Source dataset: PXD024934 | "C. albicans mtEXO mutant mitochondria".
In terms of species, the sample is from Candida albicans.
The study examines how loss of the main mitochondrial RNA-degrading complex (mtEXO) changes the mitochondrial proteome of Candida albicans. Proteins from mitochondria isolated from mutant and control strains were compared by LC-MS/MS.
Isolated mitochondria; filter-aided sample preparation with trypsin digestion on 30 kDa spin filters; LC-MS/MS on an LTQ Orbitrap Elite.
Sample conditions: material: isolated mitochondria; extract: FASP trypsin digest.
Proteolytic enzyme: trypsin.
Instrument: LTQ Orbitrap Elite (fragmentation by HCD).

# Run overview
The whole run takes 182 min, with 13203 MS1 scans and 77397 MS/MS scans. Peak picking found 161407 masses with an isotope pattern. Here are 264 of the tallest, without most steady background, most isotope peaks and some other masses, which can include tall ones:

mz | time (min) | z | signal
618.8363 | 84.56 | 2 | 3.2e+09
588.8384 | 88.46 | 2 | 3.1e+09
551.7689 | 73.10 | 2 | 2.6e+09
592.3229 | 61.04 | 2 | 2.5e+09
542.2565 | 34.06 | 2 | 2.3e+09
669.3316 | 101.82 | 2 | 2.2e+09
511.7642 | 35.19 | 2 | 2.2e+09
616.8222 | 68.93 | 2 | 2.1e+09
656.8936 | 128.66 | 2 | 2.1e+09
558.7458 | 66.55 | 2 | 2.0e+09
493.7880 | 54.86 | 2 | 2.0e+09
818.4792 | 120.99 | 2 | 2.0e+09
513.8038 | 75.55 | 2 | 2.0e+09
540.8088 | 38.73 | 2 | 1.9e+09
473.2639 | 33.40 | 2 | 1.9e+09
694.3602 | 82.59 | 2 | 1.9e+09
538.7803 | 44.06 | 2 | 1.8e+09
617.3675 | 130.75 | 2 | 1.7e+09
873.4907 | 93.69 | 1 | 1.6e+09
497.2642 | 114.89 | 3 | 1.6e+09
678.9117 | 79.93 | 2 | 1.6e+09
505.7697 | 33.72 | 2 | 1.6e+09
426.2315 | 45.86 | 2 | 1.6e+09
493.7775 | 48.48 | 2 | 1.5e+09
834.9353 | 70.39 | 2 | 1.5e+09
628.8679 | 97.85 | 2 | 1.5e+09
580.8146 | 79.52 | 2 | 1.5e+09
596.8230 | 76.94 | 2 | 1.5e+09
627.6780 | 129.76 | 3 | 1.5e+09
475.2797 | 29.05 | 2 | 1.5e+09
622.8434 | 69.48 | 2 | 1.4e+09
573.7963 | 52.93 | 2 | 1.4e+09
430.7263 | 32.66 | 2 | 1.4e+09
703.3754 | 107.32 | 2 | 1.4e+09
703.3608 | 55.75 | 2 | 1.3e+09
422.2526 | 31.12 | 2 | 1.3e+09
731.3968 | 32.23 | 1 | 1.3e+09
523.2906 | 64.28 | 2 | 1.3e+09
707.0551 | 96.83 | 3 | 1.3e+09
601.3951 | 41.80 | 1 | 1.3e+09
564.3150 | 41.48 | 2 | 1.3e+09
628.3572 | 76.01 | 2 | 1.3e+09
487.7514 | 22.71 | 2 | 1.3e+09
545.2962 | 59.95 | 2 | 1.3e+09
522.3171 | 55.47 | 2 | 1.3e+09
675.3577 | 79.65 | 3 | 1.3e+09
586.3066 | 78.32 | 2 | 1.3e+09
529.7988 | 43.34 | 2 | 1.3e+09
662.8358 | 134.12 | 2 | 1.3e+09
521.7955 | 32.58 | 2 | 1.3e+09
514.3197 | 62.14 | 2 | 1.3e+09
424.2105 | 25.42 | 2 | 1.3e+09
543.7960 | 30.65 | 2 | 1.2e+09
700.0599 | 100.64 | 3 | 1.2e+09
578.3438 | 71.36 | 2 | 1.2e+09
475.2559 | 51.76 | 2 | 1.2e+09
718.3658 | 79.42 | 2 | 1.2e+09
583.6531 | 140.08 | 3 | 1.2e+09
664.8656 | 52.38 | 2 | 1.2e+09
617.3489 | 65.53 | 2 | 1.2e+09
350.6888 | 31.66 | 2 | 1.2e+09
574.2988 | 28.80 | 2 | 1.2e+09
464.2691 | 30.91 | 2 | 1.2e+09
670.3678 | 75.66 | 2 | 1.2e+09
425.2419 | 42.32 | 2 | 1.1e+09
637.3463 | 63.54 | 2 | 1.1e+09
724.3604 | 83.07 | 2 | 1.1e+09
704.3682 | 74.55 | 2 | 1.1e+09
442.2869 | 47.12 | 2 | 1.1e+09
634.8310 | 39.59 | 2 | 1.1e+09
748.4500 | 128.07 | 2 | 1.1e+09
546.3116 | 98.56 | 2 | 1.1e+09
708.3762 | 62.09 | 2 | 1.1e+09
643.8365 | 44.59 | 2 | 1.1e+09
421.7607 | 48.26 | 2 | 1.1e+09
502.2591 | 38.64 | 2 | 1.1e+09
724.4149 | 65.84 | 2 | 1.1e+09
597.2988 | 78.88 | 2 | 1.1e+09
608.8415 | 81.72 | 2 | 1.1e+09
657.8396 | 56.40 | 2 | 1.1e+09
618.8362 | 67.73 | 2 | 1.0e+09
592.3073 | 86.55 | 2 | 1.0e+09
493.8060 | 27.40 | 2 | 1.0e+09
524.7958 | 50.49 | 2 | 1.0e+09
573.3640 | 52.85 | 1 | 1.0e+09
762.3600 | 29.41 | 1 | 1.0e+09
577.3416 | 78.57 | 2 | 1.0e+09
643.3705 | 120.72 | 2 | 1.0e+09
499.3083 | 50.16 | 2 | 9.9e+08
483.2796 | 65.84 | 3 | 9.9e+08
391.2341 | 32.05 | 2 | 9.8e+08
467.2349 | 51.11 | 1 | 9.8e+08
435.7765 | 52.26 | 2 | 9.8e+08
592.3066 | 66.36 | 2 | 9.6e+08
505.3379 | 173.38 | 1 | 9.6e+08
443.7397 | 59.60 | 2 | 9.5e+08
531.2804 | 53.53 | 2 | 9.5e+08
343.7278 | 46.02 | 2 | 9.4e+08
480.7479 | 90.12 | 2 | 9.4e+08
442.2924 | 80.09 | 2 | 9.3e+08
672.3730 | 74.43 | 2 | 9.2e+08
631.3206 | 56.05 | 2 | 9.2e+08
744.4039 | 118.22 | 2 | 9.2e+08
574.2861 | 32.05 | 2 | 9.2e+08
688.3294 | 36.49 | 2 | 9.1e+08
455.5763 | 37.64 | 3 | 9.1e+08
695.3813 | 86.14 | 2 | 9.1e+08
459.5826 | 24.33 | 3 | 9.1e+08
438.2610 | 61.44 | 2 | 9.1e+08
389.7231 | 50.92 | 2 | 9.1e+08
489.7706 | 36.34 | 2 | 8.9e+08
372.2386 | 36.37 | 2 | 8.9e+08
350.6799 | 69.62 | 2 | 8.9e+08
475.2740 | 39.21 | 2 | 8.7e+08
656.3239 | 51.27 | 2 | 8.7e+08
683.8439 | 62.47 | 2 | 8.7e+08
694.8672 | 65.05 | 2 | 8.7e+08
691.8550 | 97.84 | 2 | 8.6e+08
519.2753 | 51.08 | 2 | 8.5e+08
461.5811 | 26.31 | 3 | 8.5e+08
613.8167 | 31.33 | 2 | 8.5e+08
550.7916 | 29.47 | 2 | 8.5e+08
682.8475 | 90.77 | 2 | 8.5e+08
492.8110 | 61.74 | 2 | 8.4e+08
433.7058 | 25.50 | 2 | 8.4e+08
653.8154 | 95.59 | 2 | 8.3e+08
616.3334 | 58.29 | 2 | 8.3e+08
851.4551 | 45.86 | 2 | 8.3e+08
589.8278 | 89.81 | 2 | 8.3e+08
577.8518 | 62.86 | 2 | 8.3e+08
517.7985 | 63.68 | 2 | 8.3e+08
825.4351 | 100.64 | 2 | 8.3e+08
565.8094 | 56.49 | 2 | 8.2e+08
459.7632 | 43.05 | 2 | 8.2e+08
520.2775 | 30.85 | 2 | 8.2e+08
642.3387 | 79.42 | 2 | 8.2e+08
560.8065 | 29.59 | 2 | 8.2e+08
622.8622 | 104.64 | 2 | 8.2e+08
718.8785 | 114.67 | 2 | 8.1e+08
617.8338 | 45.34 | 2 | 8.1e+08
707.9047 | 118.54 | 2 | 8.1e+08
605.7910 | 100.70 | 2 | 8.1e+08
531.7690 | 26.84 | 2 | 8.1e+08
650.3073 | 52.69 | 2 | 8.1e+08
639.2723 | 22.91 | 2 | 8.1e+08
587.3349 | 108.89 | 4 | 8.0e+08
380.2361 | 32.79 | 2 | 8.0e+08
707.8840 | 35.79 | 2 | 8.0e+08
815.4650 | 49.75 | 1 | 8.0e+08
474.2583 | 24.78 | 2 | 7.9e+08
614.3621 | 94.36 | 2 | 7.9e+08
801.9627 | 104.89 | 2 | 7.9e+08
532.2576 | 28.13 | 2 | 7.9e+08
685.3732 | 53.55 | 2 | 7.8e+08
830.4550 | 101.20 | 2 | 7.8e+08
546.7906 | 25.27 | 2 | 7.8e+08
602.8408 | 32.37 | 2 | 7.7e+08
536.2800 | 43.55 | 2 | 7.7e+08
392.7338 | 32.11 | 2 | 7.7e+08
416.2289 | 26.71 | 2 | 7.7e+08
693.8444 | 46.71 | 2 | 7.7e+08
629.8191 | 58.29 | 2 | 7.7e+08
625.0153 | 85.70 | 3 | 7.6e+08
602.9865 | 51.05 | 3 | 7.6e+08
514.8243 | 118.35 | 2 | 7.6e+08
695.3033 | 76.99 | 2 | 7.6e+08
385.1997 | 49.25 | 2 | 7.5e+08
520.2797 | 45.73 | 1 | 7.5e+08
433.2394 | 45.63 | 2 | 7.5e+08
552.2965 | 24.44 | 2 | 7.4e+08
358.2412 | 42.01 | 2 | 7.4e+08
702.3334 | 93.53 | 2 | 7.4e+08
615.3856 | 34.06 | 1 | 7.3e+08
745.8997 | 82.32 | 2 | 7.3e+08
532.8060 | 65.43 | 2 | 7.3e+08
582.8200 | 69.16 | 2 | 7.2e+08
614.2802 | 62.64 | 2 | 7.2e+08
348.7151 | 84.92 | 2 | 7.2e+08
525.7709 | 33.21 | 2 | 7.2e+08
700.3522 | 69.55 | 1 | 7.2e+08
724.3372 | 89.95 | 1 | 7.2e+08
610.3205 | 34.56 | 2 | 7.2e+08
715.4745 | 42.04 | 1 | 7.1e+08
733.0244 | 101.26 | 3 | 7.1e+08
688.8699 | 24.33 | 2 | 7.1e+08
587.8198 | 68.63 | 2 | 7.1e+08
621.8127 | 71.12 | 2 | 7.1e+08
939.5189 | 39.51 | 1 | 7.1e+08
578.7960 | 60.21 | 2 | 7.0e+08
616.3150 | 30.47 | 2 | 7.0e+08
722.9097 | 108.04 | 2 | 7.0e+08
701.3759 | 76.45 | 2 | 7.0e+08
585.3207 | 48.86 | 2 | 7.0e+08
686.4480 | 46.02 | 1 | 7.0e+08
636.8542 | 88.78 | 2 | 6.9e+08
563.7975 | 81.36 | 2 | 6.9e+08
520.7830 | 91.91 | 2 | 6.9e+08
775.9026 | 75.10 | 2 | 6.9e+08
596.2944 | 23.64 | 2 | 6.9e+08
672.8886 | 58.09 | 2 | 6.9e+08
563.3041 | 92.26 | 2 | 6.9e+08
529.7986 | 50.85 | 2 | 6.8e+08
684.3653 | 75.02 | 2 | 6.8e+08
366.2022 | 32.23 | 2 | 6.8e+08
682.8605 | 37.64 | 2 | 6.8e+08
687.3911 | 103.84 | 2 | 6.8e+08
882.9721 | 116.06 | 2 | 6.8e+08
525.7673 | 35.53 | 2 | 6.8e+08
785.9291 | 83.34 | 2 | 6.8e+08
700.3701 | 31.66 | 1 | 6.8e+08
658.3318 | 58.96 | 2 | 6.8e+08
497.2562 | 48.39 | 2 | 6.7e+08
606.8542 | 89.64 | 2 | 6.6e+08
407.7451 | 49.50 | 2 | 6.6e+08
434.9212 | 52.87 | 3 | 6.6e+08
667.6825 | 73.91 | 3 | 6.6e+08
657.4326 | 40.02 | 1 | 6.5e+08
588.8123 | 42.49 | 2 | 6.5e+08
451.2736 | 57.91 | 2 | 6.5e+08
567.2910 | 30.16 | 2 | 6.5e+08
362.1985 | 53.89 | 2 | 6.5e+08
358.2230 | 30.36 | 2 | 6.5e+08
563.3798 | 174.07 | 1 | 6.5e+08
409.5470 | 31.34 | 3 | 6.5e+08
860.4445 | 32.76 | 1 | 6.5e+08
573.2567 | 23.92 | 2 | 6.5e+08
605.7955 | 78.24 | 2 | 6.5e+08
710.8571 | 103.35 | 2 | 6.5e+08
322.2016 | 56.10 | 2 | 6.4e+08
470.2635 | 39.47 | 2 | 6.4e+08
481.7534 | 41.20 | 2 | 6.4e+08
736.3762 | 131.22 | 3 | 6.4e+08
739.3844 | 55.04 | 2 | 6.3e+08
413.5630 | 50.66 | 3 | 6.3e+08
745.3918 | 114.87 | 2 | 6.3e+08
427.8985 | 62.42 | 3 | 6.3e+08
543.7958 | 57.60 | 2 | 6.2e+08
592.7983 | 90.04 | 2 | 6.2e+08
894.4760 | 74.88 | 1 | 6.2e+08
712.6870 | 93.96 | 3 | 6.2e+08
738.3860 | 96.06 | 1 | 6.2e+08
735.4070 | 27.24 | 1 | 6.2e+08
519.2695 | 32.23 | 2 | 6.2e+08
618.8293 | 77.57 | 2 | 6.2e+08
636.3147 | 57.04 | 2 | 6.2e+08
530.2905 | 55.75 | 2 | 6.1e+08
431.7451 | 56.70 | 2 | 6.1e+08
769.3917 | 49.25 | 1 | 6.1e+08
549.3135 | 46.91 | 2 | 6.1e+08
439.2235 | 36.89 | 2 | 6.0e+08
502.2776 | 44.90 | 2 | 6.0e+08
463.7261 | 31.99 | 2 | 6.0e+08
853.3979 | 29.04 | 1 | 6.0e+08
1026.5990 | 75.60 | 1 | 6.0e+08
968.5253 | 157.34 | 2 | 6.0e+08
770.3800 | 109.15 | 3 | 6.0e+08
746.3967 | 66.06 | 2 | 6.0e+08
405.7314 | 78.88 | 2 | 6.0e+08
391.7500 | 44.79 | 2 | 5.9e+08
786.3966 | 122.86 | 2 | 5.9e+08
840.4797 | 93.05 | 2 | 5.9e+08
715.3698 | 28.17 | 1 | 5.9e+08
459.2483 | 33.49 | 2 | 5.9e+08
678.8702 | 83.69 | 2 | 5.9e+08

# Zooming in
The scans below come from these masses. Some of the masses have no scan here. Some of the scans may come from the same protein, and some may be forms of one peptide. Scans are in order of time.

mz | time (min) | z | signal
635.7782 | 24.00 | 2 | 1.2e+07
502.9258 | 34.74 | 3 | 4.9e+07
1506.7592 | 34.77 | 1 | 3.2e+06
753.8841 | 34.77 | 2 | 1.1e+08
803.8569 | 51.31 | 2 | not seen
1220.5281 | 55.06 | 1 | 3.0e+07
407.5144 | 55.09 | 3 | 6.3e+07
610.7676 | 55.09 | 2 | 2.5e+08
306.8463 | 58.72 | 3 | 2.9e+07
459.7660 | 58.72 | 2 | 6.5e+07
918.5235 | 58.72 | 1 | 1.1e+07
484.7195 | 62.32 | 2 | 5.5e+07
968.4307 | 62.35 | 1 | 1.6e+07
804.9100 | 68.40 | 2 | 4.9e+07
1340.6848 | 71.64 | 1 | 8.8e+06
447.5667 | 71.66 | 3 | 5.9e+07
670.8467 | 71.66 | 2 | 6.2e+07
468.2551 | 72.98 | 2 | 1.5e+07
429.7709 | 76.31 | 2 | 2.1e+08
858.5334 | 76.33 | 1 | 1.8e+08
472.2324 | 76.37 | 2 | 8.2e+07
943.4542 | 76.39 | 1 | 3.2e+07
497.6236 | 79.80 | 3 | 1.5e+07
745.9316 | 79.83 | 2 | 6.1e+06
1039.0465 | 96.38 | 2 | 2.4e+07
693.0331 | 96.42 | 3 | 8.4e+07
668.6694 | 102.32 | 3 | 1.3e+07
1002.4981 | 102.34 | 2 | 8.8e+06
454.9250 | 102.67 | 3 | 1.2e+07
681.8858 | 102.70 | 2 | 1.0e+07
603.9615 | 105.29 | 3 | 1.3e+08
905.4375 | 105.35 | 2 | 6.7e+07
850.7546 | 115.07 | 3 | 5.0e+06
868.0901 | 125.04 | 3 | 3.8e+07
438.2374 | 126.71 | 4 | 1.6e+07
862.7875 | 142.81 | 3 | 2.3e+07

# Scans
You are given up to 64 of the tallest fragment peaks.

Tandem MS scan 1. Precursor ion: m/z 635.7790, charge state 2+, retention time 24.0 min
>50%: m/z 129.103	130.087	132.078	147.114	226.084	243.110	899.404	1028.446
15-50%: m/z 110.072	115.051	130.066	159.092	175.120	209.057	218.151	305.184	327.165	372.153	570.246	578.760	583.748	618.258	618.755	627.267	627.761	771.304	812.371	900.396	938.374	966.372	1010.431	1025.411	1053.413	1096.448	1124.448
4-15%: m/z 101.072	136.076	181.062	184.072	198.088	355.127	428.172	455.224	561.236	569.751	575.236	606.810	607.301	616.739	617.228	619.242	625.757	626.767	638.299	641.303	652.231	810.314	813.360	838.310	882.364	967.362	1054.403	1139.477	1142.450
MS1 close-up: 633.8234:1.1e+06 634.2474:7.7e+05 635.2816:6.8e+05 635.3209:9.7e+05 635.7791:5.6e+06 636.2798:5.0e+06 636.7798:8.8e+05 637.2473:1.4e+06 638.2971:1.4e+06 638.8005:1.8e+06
Fragment assignments: -
Best match: unknown

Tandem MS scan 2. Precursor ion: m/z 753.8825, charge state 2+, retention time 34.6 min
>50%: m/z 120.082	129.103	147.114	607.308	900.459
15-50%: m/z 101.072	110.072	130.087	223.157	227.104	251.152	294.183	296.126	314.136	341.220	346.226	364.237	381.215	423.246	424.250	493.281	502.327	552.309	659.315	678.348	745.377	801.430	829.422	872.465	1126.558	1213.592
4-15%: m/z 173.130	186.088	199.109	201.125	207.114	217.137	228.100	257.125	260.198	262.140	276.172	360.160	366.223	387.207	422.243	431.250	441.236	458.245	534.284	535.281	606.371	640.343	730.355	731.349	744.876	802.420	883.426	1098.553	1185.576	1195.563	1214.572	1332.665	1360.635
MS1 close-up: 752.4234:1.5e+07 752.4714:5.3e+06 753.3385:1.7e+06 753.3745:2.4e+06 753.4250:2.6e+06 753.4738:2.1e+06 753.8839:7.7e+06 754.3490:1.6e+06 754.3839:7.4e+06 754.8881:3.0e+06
Fragment assignments: y1 +K = 147.11 | y2 +F = 294.18 | y3 +S = 381.22 | y5 +PE = 607.31 | y6 +A = 678.35 | b6 = 659.32 | b7 +A = 730.36 | b8 +V = 829.42 | b9 +A = 900.46 | b11 +PE = 1126.56 | b12 +S = 1213.59 | y1-H2O = 129.10 | y1-NH3 = 130.09 | y2-H2O = 276.17 | y13-H2O = 1332.67 | b9-NH3 = 883.43 | a8 = 801.43 | a9 = 872.47 | precursor-H2O++ = 744.88 | precursor-NH3++ = 745.38 | GQ internal = 186.09 | PE-CO internal = 199.11 | PE internal = 227.10 | PES-H2O internal = 296.13 | PES internal = 314.14 | immonium Q = 101.07 | immonium F = 120.08
Best match: RGQTSEAVAPESFK
ID confidence: 99%
Protein: NADH dehydrogenase [ubiquinone] 1 alpha subcomplex subunit 1 (CAALFM_C205760CA, Q59T30)

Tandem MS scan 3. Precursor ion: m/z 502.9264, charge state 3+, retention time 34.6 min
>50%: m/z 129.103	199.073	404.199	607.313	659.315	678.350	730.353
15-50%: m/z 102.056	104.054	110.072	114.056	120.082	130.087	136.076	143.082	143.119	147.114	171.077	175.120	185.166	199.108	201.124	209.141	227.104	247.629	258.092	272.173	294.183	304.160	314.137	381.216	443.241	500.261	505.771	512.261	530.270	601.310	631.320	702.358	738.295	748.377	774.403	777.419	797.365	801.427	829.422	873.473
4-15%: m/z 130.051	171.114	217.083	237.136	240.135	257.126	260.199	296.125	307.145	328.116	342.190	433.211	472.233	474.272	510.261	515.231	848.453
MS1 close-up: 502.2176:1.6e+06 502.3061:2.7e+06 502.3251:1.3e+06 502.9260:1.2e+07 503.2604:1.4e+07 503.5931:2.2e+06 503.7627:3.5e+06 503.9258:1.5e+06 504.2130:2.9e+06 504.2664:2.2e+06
The same neutral mass as scan 2, in a different charge state and at about the same time. Recurring here: scan 2's b6, b7, b8, y1, y2, y3, y5 and y6.
Fragment assignments: y1 +K = 147.11 | y2 +F = 294.18 | y3 +S = 381.22 | y4 +E = 510.26 | y5 +P = 607.31 | y5++ = 304.16 | y6 +A = 678.35 | y7 +V = 777.42 | y8 +A = 848.45 | b3 +RGQ = 342.19 | b4 +T = 443.24 | b5 +S = 530.27 | b6 +E = 659.32 | b7 +A = 730.35 | b8 +V = 829.42 | y1-H2O = 129.10 | y1-NH3 = 130.09 | b5-H2O = 512.26 | b5-NH3++ = 257.13 | a6 = 631.32 | a7 = 702.36 | a8 = 801.43 | PES-H2O internal = 296.13 | PES internal = 314.14 | immonium E = 102.06 | immonium F = 120.08
Best match: RGQTSEAVAPESFK
ID confidence: 99%
Protein: NADH dehydrogenase [ubiquinone] 1 alpha subcomplex subunit 1 (CAALFM_C205760CA, Q59T30)

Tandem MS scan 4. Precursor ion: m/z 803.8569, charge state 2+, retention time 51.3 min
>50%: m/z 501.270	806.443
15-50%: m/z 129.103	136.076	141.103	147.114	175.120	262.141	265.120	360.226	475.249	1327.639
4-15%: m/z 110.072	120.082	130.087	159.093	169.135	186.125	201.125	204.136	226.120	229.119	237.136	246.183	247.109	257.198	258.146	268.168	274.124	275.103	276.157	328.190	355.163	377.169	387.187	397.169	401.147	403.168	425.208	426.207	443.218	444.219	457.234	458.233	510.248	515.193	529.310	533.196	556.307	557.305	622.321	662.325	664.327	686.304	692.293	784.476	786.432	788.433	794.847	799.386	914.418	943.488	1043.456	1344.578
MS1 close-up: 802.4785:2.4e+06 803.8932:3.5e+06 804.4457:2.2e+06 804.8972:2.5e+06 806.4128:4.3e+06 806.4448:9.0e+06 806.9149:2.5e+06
Fragment assignments: y1 +K = 147.11 | y2 +D = 262.14 | y3 +D = 377.17 | y5 +EW = 692.29 | b5 = 686.30 | b6 +L = 799.39 | b7 +D = 914.42 | b8 +E = 1043.46 | b10 +WD = 1344.58 | y1-H2O = 129.10 | y1-NH3 = 130.09 | precursor-NH3++ = 794.85 | immonium H = 110.07 | immonium Y = 136.08 | immonium W = 159.09
Best match: NDRYHLDEWDDK picked at isotope +1
ID confidence: 99%
Protein: NADH dehydrogenase [ubiquinone] 1 alpha subcomplex subunit 1 (CAALFM_C205760CA, Q59T30)

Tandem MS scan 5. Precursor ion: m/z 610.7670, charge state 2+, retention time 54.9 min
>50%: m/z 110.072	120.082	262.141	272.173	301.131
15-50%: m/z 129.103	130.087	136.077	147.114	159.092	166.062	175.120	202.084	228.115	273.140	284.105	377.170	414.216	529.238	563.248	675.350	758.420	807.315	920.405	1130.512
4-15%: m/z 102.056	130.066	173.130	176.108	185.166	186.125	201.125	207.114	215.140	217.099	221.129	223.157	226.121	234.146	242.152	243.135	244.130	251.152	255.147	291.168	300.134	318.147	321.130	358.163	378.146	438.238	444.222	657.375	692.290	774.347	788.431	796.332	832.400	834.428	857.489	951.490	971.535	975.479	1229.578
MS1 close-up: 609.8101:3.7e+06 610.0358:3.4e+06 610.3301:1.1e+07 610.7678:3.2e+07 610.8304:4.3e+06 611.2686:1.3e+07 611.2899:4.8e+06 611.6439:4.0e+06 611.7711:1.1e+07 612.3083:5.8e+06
Fragment assignments: y1 +K = 147.11 | y2 +D = 262.14 | y3 +D = 377.17 | y4 +W = 563.25 | y5 +E = 692.29 | y6 +D = 807.32 | y7 +L = 920.41 | b2 +YH = 301.13 | b3 +L = 414.22 | b4 +D = 529.24 | y1-H2O = 129.10 | y1-NH3 = 130.09 | y2-H2O = 244.13 | HL-CO internal = 223.16 | HL internal = 251.15 | LDE internal = 358.16 | immonium E = 102.06 | immonium H = 110.07 | immonium Y = 136.08 | immonium W = 159.09
Best match: YHLDEWDDK
ID confidence: 99%
Protein: NADH dehydrogenase [ubiquinone] 1 alpha subcomplex subunit 1 (CAALFM_C205760CA, Q59T30)
Likely co-fragmented peptide: FTNVTNGITPR/2 at m/z 610.33, with y1 = 175.12 | y2 = 272.17 | y6 = 657.38 | y7 = 758.42 | y8 = 857.49 | y9 = 971.54

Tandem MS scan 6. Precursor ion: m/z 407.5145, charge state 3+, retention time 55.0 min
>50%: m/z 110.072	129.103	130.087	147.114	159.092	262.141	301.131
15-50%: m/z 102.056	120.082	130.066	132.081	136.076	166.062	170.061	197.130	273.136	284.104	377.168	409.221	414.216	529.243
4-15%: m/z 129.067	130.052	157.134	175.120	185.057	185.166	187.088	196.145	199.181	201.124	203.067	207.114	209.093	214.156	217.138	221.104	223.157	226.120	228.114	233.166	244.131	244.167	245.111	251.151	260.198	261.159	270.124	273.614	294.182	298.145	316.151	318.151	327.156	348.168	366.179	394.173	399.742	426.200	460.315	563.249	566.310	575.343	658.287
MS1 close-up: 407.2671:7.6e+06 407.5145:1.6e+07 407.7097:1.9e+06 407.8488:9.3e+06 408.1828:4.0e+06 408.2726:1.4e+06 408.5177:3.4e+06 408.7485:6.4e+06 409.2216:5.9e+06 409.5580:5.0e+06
The same neutral mass as scan 5, in a different charge state and at about the same time. The peaks in common include that scan's b2, b3, b4, y1, y2, y3 and y4.
Fragment assignments: y1 +K = 147.11 | y2 +D = 262.14 | y3 +D = 377.17 | y4 +W = 563.25 | b2 +YH = 301.13 | b3 +L = 414.22 | b4 +D = 529.24 | b5 +E = 658.29 | y1-H2O = 129.10 | y1-NH3 = 130.09 | y2-H2O = 244.13 | y2-NH3 = 245.11 | y4-NH3++ = 273.61 | a2 = 273.14 | HL-CO internal = 223.16 | HL internal = 251.15 | HLD internal = 366.18 | immonium E = 102.06 | immonium H = 110.07 | immonium Y = 136.08 | immonium W = 159.09
Best match: YHLDEWDDK
ID confidence: 99%
Protein: NADH dehydrogenase [ubiquinone] 1 alpha subcomplex subunit 1 (CAALFM_C205760CA, Q59T30)

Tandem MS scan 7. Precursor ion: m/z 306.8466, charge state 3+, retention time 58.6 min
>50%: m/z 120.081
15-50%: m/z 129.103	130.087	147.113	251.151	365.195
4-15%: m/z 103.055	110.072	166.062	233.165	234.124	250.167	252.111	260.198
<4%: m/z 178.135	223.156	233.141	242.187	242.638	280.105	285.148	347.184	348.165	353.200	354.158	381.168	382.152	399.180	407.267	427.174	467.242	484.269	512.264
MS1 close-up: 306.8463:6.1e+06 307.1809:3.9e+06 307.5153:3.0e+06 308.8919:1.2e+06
Fragment assignments: y1 +K = 147.11 | y2 +I = 260.20 | y3 +F = 407.27 | b2 +LH = 251.15 | b3 +N = 365.20 | b4 +F = 512.26 | y1-H2O = 129.10 | y1-NH3 = 130.09 | y2-H2O = 242.19 | b2-H2O = 233.14 | b3-H2O = 347.18 | b3-NH3 = 348.17 | a2 = 223.16 | a4 = 484.27 | HN internal = 252.11 | HNF internal = 399.18 | immonium H = 110.07 | immonium F = 120.08
Best match: LHNFFIK
ID confidence: 99%
Protein: Mitochondrial 54S ribosomal protein YmL25 (CAALFM_CR10830CA, A0A1D8PUC5)

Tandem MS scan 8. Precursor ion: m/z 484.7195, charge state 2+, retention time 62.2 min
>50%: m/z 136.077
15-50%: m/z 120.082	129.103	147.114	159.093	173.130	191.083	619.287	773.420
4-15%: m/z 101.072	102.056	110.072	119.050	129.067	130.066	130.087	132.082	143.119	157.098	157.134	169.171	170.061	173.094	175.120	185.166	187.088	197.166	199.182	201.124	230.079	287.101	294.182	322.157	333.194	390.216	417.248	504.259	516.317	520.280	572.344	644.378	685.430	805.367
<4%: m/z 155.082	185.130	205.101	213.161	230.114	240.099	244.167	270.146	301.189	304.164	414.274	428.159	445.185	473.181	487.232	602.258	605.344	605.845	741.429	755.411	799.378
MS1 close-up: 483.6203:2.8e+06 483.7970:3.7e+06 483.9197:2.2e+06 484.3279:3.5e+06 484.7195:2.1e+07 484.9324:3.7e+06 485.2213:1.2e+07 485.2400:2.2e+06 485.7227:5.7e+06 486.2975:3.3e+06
Fragment assignments: y1 +K = 147.11 | y2 +W = 333.19 | y3 +G = 390.22 | y4 +N = 504.26 | y5 +D = 619.29 | y6 +W = 805.37 | y1-H2O = 129.10 | y1-NH3 = 130.09 | y4-NH3 = 487.23 | y5-NH3 = 602.26 | a2 = 322.16 | DNG internal = 287.10 | WDNG internal = 473.18 | immonium Y = 136.08 | immonium W = 159.09
Best match: YWDNGWK
ID confidence: 99%
Protein: NADH dehydrogenase [ubiquinone] 1 alpha subcomplex subunit 1 (CAALFM_C205760CA, Q59T30)

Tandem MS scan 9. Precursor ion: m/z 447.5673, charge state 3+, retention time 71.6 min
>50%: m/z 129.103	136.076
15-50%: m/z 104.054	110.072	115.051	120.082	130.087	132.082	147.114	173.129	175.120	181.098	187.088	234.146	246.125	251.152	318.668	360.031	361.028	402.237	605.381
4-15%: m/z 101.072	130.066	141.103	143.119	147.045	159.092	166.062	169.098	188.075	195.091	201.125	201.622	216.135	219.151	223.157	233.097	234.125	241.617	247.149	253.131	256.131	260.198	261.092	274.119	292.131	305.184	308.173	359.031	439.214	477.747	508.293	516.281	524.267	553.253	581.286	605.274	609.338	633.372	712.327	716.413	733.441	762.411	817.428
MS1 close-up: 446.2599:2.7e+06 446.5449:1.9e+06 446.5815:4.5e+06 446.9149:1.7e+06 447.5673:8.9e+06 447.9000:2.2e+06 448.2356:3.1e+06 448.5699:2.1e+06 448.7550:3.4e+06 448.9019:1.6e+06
Fragment assignments: y1 +K = 147.11 | y2 +S = 234.15 | y3 +A = 305.18 | y4 +P = 402.24 | y4++ = 201.62 | y5 +N = 516.28 | y8 +GMI = 817.43 | y9++ +H = 477.75 | b2 +SW = 274.12 | b4 +LH = 524.27 | b5 +G = 581.29 | b6 +M = 712.33 | y1-H2O = 129.10 | y1-NH3 = 130.09 | y2-H2O = 216.14 | a2 = 246.13 | PAS internal = 256.13 | LHG internal = 308.17 | LHGM internal = 439.21 | immonium M = 104.05 | immonium H = 110.07 | immonium W = 159.09
Best match: SWLHGMINPASK
ID confidence: 99%
Protein: Mitochondrial 54S ribosomal protein YmL25 (CAALFM_CR10830CA, A0A1D8PUC5)

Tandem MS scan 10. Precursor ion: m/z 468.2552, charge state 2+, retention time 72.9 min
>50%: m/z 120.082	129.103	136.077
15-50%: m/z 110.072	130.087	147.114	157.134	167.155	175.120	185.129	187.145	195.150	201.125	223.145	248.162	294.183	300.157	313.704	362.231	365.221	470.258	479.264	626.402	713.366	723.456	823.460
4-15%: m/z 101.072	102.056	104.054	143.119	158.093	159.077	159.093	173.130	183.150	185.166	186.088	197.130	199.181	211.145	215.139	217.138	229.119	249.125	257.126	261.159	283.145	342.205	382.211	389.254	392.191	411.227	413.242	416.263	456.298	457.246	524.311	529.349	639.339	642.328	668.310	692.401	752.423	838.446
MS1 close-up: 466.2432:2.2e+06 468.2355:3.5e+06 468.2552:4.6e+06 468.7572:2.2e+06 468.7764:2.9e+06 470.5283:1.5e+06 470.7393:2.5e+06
Fragment assignments: y1 +K = 147.11 | y2 +F = 294.18 | y4 +AN = 479.26 | b2 +QQ = 257.13 | b4 +SL = 457.25 | b6 +AN = 642.33 | y1-H2O = 129.10 | y1-NH3 = 130.09 | a1 = 101.07 | immonium F = 120.08
Best match: QQSLANFK
ID confidence: 30%
Protein: Uncharacterized protein (CAALFM_C201930CA, A0A1D8PGG2), if the peptide is right

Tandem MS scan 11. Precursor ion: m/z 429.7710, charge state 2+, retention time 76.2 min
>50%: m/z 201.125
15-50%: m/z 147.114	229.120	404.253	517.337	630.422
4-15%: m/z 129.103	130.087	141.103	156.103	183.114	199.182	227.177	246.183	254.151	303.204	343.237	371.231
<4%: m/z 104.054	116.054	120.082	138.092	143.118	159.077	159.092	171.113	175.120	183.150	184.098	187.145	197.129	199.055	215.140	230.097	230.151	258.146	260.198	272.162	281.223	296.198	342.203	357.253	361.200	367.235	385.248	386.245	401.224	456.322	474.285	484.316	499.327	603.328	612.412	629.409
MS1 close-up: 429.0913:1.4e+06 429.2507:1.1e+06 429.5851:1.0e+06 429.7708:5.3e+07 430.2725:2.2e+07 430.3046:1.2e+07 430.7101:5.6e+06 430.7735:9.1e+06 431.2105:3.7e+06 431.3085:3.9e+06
Fragment assignments: y1 +K = 147.11 | y2 +V = 246.18 | y3 +G = 303.20 | y4 +T = 404.25 | y5 +L = 517.34 | y6 +L = 630.42 | b2 +DL = 229.12 | b3 +L = 342.20 | y1-H2O = 129.10 | y1-NH3 = 130.09 | y4-H2O = 386.25 | y5-H2O = 499.33 | y6-H2O = 612.41 | a2 = 201.13 | TG internal = 159.08 | LT-CO internal = 187.15 | LT-H2O internal = 197.13 | LL-CO internal = 199.18 | LT internal = 215.14 | LL internal = 227.18 | LTG-H2O internal = 254.15 | TGV internal = 258.15 | LTG internal = 272.16 | LTGV internal = 371.23 | LLTG internal = 385.25
Best match: DLLLTGVK
ID confidence: 99%
Protein: NADH dehydrogenase [ubiquinone] 1 alpha subcomplex subunit 1 (CAALFM_C205760CA, Q59T30)

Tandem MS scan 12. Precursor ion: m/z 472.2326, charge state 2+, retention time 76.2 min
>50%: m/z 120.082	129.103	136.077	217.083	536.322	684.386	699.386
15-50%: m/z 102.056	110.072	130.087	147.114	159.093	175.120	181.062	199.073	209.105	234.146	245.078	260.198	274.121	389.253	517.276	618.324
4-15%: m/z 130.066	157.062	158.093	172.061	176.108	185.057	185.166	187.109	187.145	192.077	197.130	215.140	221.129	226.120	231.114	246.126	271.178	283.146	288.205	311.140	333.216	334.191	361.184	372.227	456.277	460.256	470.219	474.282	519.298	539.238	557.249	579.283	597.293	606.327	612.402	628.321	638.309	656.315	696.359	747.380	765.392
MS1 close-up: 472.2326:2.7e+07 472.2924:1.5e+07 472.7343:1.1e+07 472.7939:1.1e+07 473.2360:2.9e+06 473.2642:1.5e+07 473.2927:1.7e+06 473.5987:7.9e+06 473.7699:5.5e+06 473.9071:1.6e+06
Fragment assignments: y1 +R = 175.12 | y2 +L = 288.21 | y3 +T = 389.25 | y4 +F = 536.32 | y5 +Y = 699.39 | b2 +DE = 245.08 | y1-NH3 = 158.09 | y2-NH3 = 271.18 | y3-NH3 = 372.23 | y4-NH3 = 519.30 | a2 = 217.08 | TL-CO internal = 187.15 | TL-H2O internal = 197.13 | TL internal = 215.14 | YF-CO internal = 283.15 | YF internal = 311.14 | immonium E = 102.06 | immonium F = 120.08 | immonium Y = 136.08
Best match: DEYFTLR
ID confidence: 99%
Protein: NADH dehydrogenase [ubiquinone] 1 alpha subcomplex subunit 1 (CAALFM_C205760CA, Q59T30)

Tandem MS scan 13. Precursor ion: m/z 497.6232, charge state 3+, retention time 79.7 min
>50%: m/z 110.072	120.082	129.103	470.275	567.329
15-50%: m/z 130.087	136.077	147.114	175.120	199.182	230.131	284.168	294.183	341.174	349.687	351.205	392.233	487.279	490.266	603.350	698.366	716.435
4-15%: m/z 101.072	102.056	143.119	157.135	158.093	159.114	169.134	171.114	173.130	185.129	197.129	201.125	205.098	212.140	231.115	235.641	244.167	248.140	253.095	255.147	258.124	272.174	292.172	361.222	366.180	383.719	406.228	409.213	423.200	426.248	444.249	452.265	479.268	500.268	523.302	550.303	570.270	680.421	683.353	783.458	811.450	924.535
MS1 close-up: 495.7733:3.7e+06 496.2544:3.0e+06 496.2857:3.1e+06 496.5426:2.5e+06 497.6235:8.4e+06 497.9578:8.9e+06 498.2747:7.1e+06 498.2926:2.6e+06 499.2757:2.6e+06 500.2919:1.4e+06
Fragment assignments: y1 +R = 175.12 | y2 +P = 272.17 | y4 +PT = 470.28 | y4++ = 235.64 | y5 +P = 567.33 | y5++ = 284.17 | y9++ = 523.30 | b5++ = 292.17 | b6 +D = 698.37 | b6++ = 349.69 | b7 +L = 811.45 | b7++ = 406.23 | b8 +L = 924.54 | y1-NH3 = 158.09 | y2-NH3 = 255.15 | y4-H2O = 452.27 | y5-NH3 = 550.30 | b6-NH3++ = 341.17 | a7 = 783.46 | GI-CO internal = 143.12 | GI internal = 171.11 | FG internal = 205.10 | HD internal = 253.10 | IHD internal = 366.18 | GIHD internal = 423.20 | immonium H = 110.07 | immonium F = 120.08
Best match: KFGIHDLLPPTPR
ID confidence: 99%
Protein: Mitochondrial 54S ribosomal protein YmL25 (CAALFM_CR10830CA, A0A1D8PUC5)

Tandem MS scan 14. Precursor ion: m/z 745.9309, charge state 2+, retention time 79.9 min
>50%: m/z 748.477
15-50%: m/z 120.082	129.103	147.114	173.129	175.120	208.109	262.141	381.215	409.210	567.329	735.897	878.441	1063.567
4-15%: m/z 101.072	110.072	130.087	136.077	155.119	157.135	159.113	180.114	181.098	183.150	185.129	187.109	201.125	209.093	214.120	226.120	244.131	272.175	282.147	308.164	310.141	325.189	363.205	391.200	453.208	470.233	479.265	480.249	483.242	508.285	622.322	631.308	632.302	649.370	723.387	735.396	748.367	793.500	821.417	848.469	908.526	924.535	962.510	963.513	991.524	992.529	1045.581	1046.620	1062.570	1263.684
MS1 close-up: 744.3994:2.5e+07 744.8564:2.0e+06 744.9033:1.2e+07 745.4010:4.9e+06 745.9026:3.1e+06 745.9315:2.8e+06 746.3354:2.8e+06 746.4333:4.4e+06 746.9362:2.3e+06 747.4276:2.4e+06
Same neutral mass as scan 13, at another charge and at about the same time. The peaks in common include that scan's b8, y1, y2 and y5.
Fragment assignments: y1 +R = 175.12 | y2 +P = 272.18 | y5 +PPT = 567.33 | y7 +LL = 793.50 | y8 +D = 908.53 | y9 +H = 1045.58 | b8 = 924.54 | immonium H = 110.07 | immonium F = 120.08
Best match: KFGIHDLLPPTPR
ID confidence: 90%
Protein: Mitochondrial 54S ribosomal protein YmL25 (CAALFM_CR10830CA, A0A1D8PUC5)
Likely co-fragmented peptide: QPTVAIGAQNVFDK/2 at m/z 744.40, with y1 = 147.11 | b2 = 226.12 | y2 = 262.14 | y3 = 409.21 | y5 = 622.32 | y7 = 821.42 | y8 = 878.44 | y9 = 991.52 | y10 = 1062.57

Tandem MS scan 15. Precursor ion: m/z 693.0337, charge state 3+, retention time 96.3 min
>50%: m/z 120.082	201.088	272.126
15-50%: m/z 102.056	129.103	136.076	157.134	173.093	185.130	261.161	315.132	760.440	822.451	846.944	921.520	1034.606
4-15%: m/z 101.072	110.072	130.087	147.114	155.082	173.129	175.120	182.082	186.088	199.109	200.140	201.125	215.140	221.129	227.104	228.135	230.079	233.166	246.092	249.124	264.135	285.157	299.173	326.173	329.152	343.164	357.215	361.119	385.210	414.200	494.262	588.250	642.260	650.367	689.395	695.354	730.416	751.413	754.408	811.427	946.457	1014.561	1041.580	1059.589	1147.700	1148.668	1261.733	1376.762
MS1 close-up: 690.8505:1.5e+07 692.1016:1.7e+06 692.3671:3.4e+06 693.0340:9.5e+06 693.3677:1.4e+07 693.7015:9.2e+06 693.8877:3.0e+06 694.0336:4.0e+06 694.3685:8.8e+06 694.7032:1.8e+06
Fragment assignments: y1 +K = 147.11 | y3++ +SY = 199.11 | y4 +P = 494.26 | y5 +R = 650.37 | y6 +T = 751.41 | y7 +A = 822.45 | y8 +V = 921.52 | y9 +I = 1034.61 | y10 +I = 1147.70 | y11 +N = 1261.73 | y12 +D = 1376.76 | y13++ +M = 754.41 | y14++ +N = 811.43 | y15++ +A = 846.94 | b2 +AE = 201.09 | b3 +A = 272.13 | b4 +I = 385.21 | y1-H2O = 129.10 | y1-NH3 = 130.09 | a2 = 173.09 | a4 = 357.22 | AI-CO internal = 157.13 | AI internal = 185.13 | AN internal = 186.09 | NI-CO internal = 200.14 | NI internal = 228.14 | DN internal = 230.08 | NM internal = 246.09 | IAN internal = 299.17 | DNI internal = 343.16 | NMD internal = 361.12 | immonium E = 102.06 | immonium Y = 136.08
Best match: AEAIANMDNIIVATRPSYK
ID confidence: 99%
Protein: Mitochondrial 54S ribosomal protein YmL25 (CAALFM_CR10830CA, A0A1D8PUC5)

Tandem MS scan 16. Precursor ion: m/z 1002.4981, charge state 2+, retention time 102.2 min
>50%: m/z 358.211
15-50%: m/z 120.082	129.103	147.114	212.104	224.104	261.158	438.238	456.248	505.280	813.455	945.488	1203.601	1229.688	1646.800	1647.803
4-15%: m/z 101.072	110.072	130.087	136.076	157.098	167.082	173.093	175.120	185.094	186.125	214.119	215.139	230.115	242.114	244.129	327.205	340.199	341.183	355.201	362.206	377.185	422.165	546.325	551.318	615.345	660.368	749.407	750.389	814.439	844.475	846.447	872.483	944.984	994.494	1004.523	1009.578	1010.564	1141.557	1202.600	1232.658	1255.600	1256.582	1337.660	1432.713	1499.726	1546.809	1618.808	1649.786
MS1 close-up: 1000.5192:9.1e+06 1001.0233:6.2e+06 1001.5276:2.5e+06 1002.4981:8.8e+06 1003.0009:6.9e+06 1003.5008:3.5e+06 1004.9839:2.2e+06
Fragment assignments: y1 +K = 147.11 | y2 +N = 261.16 | y3 +P = 358.21 | y4 +F = 505.28 | y6 +PF = 749.41 | y10 = 1229.69 | y10++ = 615.35 | y13 +TTD = 1546.81 | y17++ = 944.98 | b11 = 1141.56 | b12 +N = 1255.60 | b14 +PF = 1499.73 | b15 +F = 1646.80 | y1-H2O = 129.10 | y1-NH3 = 130.09 | y2-NH3 = 244.13 | y3-H2O = 340.20 | y3-NH3 = 341.18 | a3 = 242.11 | a15 = 1618.81 | immonium F = 120.08 | y17++ iso1 = 945.49 | b15 iso1 = 1647.80
Best match: DGPSTTTDPLRNPFFPNK
ID confidence: 99%
Protein: Mitochondrial 54S ribosomal protein YmL25 (CAALFM_CR10830CA, A0A1D8PUC5)

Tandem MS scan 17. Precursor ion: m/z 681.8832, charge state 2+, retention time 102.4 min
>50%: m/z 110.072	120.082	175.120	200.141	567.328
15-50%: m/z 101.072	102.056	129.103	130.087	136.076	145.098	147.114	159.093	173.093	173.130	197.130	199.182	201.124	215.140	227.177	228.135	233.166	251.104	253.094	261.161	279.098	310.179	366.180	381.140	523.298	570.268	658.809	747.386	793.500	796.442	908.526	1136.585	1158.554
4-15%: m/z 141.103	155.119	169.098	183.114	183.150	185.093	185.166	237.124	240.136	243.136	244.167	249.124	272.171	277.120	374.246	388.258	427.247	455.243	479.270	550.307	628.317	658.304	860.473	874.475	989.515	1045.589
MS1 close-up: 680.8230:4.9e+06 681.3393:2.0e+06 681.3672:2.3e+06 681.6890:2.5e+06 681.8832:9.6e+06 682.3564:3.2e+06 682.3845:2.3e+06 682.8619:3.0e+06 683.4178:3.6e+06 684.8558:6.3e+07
Against scan 14, this peptide measures about 128.10 Da lighter. The peaks in common include scan 14's y1, y2, y5, y7, y8 and y9. Moved by the same mass: scan 14's b8 to 796.44 (b7 here).
Fragment assignments: y1 +R = 175.12 | y2 +P = 272.17 | y5 +PPT = 567.33 | y7 +LL = 793.50 | y8 +D = 908.53 | y9 +H = 1045.59 | y9++ = 523.30 | b4 = 455.24 | b5 +D = 570.27 | b7 +LL = 796.44 | y5-NH3 = 550.31 | a4 = 427.25 | IHD internal = 366.18 | immonium H = 110.07 | immonium F = 120.08
Best match: FGIHDLLPPTPR
ID confidence: 99%
Protein: Mitochondrial 54S ribosomal protein YmL25 (CAALFM_CR10830CA, A0A1D8PUC5)
Likely co-fragmented peptide: NIFEIC(+57.02)QAAGIK/2 at m/z 682.36, with y1 = 147.11 | b2 = 228.14 | y4 = 388.26 | y7 = 747.39 | y8 = 860.47 | y9 = 989.52 | y10 = 1136.59

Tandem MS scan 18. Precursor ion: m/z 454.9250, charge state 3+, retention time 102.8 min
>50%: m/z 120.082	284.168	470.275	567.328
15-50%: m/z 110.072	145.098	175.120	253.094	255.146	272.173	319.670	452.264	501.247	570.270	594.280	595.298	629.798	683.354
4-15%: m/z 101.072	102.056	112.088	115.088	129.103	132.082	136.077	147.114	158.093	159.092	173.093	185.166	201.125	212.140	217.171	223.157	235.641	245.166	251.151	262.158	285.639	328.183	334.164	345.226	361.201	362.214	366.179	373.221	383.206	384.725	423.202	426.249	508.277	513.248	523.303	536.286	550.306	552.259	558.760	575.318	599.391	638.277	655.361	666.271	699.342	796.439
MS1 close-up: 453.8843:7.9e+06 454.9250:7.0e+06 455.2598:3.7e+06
The same neutral mass as scan 17, in a different charge state and at about the same time. Recurring here: that scan's b5, b7, y1, y2 and y5.
Fragment assignments: y1 +R = 175.12 | y2 +P = 272.17 | y3 +T = 373.22 | y4 +P = 470.28 | y4++ = 235.64 | y5 +P = 567.33 | y5++ = 284.17 | b5 = 570.27 | b5++ = 285.64 | b6 +L = 683.35 | b7 +L = 796.44 | y1-NH3 = 158.09 | y2-NH3 = 255.15 | y4-H2O = 452.26 | y5-NH3 = 550.31 | b5-H2O = 552.26 | a6 = 655.36 | IH-CO internal = 223.16 | IH internal = 251.15 | HD internal = 253.09 | IHD internal = 366.18 | GIHD internal = 423.20 | immonium H = 110.07 | immonium R-NH3 = 112.09 | immonium F = 120.08
Best match: FGIHDLLPPTPR
ID confidence: 99%
Protein: Mitochondrial 54S ribosomal protein YmL25 (CAALFM_CR10830CA, A0A1D8PUC5)

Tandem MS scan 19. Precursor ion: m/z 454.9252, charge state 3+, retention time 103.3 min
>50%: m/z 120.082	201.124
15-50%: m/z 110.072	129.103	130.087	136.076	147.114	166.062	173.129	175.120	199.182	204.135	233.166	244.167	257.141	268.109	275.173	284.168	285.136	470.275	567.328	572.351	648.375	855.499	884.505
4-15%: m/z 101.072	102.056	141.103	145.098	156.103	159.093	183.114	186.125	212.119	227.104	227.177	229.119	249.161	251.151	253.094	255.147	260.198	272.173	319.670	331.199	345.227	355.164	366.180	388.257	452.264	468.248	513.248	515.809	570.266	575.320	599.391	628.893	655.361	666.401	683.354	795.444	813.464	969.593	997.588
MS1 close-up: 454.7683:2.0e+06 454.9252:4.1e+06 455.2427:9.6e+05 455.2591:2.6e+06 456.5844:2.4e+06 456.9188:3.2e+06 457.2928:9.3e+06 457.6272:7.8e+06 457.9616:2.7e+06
Same precursor as scan 18. Shared peaks include scan 18's b5, b6, y1, y2, y4, y5 and y5++.
Fragment assignments: y1 +R = 175.12 | y2 +P = 272.17 | y4 +PT = 470.28 | y5 +P = 567.33 | y5++ = 284.17 | b5 = 570.27 | b6 +L = 683.35 | y2-NH3 = 255.15 | y4-H2O = 452.26 | a6 = 655.36 | IHD internal = 366.18 | immonium H = 110.07 | immonium F = 120.08
Best match: FGIHDLLPPTPR
ID confidence: 99%
Protein: Mitochondrial 54S ribosomal protein YmL25 (CAALFM_CR10830CA, A0A1D8PUC5)

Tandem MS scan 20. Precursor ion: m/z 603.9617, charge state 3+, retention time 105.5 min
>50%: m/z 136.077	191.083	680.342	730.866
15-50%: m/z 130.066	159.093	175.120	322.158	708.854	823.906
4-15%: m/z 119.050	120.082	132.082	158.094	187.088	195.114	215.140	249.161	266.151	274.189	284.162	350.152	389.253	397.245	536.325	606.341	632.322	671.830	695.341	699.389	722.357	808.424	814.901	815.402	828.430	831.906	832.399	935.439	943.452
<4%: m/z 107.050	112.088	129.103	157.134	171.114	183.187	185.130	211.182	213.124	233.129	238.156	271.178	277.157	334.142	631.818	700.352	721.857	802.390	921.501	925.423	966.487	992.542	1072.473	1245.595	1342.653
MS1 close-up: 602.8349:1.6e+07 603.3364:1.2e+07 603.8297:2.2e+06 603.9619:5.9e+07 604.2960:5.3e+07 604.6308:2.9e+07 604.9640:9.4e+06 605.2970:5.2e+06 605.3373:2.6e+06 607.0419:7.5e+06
Compared with scan 12, this peptide measures about 866.41 Da heavier. Recurring here: that scan's y1, y3, y4 and y5.
Fragment assignments: y1 +R = 175.12 | y3 +TL = 389.25 | y4 +F = 536.33 | y5 +Y = 699.39 | y6 +E = 828.43 | y7 +D = 943.45 | y9++ +YR = 631.82 | y10++ +P = 680.34 | y11++ +T = 730.87 | y12++ +W = 823.91 | b2 +YW = 350.15 | y1-NH3 = 158.09 | y2-NH3 = 271.18 | y9-NH3 = 1245.60 | y10-NH3 = 1342.65 | y10-NH3++ = 671.83 | y11-H2O++ = 721.86 | y11-NH3++ = 722.36 | y12-H2O++ = 814.90 | a2 = 322.16 | TL internal = 215.14 | immonium R-NH3 = 112.09 | immonium F = 120.08 | immonium Y = 136.08 | immonium W = 159.09 | y9++ iso1 = 632.32 | y12-H2O++ iso1 = 815.40
Best match: YWTPYRDEYFTLR
ID confidence: 99%
Protein: NADH dehydrogenase [ubiquinone] 1 alpha subcomplex subunit 1 (CAALFM_C205760CA, Q59T30)

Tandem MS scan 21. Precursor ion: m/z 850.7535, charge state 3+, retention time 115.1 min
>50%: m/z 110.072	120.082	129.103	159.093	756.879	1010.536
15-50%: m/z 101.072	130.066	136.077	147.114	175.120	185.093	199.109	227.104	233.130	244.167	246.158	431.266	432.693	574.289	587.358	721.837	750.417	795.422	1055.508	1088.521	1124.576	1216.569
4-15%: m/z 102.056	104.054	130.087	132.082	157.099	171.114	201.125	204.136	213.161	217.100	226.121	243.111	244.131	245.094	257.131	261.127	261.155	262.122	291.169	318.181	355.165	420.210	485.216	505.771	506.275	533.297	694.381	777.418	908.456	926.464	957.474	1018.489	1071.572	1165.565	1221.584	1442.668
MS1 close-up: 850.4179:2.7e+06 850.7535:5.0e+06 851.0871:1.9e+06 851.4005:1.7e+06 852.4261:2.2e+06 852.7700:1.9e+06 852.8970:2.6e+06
Fragment assignments: -
Best match: unidentified

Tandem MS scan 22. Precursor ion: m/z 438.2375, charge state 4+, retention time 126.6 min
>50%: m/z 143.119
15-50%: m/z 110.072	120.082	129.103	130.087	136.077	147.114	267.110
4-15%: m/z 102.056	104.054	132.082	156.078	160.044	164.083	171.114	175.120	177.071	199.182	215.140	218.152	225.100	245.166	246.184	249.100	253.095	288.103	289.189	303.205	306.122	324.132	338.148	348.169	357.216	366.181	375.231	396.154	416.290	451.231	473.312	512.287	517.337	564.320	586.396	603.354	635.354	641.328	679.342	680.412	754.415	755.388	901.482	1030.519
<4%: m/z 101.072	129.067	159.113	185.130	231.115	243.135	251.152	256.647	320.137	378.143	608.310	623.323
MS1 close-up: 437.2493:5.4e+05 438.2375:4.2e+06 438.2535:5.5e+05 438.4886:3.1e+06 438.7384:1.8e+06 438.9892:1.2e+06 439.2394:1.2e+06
Fragment assignments: -
Best match: not identified

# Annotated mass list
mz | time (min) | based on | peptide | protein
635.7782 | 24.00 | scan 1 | unassigned | -
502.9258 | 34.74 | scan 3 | RGQTSEAVAPESFK | NADH dehydrogenase [ubiquinone] 1 alpha subcomplex subunit 1 (Q59T30)
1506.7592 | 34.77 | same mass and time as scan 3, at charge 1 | RGQTSEAVAPESFK | NADH dehydrogenase [ubiquinone] 1 alpha subcomplex subunit 1 (Q59T30)
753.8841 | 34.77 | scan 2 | RGQTSEAVAPESFK | NADH dehydrogenase [ubiquinone] 1 alpha subcomplex subunit 1 (Q59T30)
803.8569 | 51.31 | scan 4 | NDRYHLDEWDDK picked at isotope +1 | NADH dehydrogenase [ubiquinone] 1 alpha subcomplex subunit 1 (Q59T30)
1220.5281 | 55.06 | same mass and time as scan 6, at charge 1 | YHLDEWDDK | NADH dehydrogenase [ubiquinone] 1 alpha subcomplex subunit 1 (Q59T30)
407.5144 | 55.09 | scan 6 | YHLDEWDDK | NADH dehydrogenase [ubiquinone] 1 alpha subcomplex subunit 1 (Q59T30)
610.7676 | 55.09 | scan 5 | YHLDEWDDK | NADH dehydrogenase [ubiquinone] 1 alpha subcomplex subunit 1 (Q59T30)
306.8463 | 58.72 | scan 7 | LHNFFIK | Mitochondrial 54S ribosomal protein YmL25 (A0A1D8PUC5)
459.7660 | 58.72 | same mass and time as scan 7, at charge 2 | LHNFFIK | Mitochondrial 54S ribosomal protein YmL25 (A0A1D8PUC5)
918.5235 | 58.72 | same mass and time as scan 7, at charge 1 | LHNFFIK | Mitochondrial 54S ribosomal protein YmL25 (A0A1D8PUC5)
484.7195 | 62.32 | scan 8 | YWDNGWK | NADH dehydrogenase [ubiquinone] 1 alpha subcomplex subunit 1 (Q59T30)
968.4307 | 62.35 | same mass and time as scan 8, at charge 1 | YWDNGWK | NADH dehydrogenase [ubiquinone] 1 alpha subcomplex subunit 1 (Q59T30)
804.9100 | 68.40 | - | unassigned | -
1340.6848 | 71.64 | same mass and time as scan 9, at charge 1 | SWLHGMINPASK | Mitochondrial 54S ribosomal protein YmL25 (A0A1D8PUC5)
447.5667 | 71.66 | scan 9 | SWLHGMINPASK | Mitochondrial 54S ribosomal protein YmL25 (A0A1D8PUC5)
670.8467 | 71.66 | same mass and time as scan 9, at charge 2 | SWLHGMINPASK | Mitochondrial 54S ribosomal protein YmL25 (A0A1D8PUC5)
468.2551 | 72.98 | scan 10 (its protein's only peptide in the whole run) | QQSLANFK (only a guess) | Uncharacterized protein (A0A1D8PGG2), if the peptide is right (rests on one peptide)
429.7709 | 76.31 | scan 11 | DLLLTGVK | NADH dehydrogenase [ubiquinone] 1 alpha subcomplex subunit 1 (Q59T30)
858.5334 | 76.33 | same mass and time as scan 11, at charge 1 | DLLLTGVK | NADH dehydrogenase [ubiquinone] 1 alpha subcomplex subunit 1 (Q59T30)
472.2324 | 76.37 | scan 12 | DEYFTLR | NADH dehydrogenase [ubiquinone] 1 alpha subcomplex subunit 1 (Q59T30)
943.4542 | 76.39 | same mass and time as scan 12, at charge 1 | DEYFTLR | NADH dehydrogenase [ubiquinone] 1 alpha subcomplex subunit 1 (Q59T30)
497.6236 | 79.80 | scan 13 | KFGIHDLLPPTPR | Mitochondrial 54S ribosomal protein YmL25 (A0A1D8PUC5)
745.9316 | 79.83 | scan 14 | KFGIHDLLPPTPR | Mitochondrial 54S ribosomal protein YmL25 (A0A1D8PUC5)
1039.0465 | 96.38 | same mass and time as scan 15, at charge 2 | AEAIANMDNIIVATRPSYK | Mitochondrial 54S ribosomal protein YmL25 (A0A1D8PUC5)
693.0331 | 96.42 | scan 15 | AEAIANMDNIIVATRPSYK | Mitochondrial 54S ribosomal protein YmL25 (A0A1D8PUC5)
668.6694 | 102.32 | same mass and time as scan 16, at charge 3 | DGPSTTTDPLRNPFFPNK | Mitochondrial 54S ribosomal protein YmL25 (A0A1D8PUC5)
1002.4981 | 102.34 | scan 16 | DGPSTTTDPLRNPFFPNK | Mitochondrial 54S ribosomal protein YmL25 (A0A1D8PUC5)
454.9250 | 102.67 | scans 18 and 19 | FGIHDLLPPTPR | Mitochondrial 54S ribosomal protein YmL25 (A0A1D8PUC5)
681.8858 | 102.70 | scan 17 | FGIHDLLPPTPR | Mitochondrial 54S ribosomal protein YmL25 (A0A1D8PUC5)
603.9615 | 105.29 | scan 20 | YWTPYRDEYFTLR | NADH dehydrogenase [ubiquinone] 1 alpha subcomplex subunit 1 (Q59T30)
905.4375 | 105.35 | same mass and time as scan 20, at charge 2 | YWTPYRDEYFTLR | NADH dehydrogenase [ubiquinone] 1 alpha subcomplex subunit 1 (Q59T30)
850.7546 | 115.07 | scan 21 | unassigned | -
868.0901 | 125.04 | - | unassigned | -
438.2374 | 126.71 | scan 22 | unassigned | -
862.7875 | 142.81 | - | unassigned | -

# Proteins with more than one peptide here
- Scans 2, 3, 4, 5, 6, 8, 11, 12 and 20: 7 peptides of NADH dehydrogenase [ubiquinone] 1 alpha subcomplex subunit 1 (CAALFM_C205760CA, Q59T30). These scans cover residues 30-48, 53-74 and 83-95 of its 110 residues.
- Scans 7, 9, 13, 14, 15, 16, 17, 18 and 19: 6 peptides of Mitochondrial 54S ribosomal protein YmL25 (CAALFM_CR10830CA, A0A1D8PUC5). These scans cover residues 18-24, 35-52, 78-90, 101-112 and 126-144 of its 158 residues.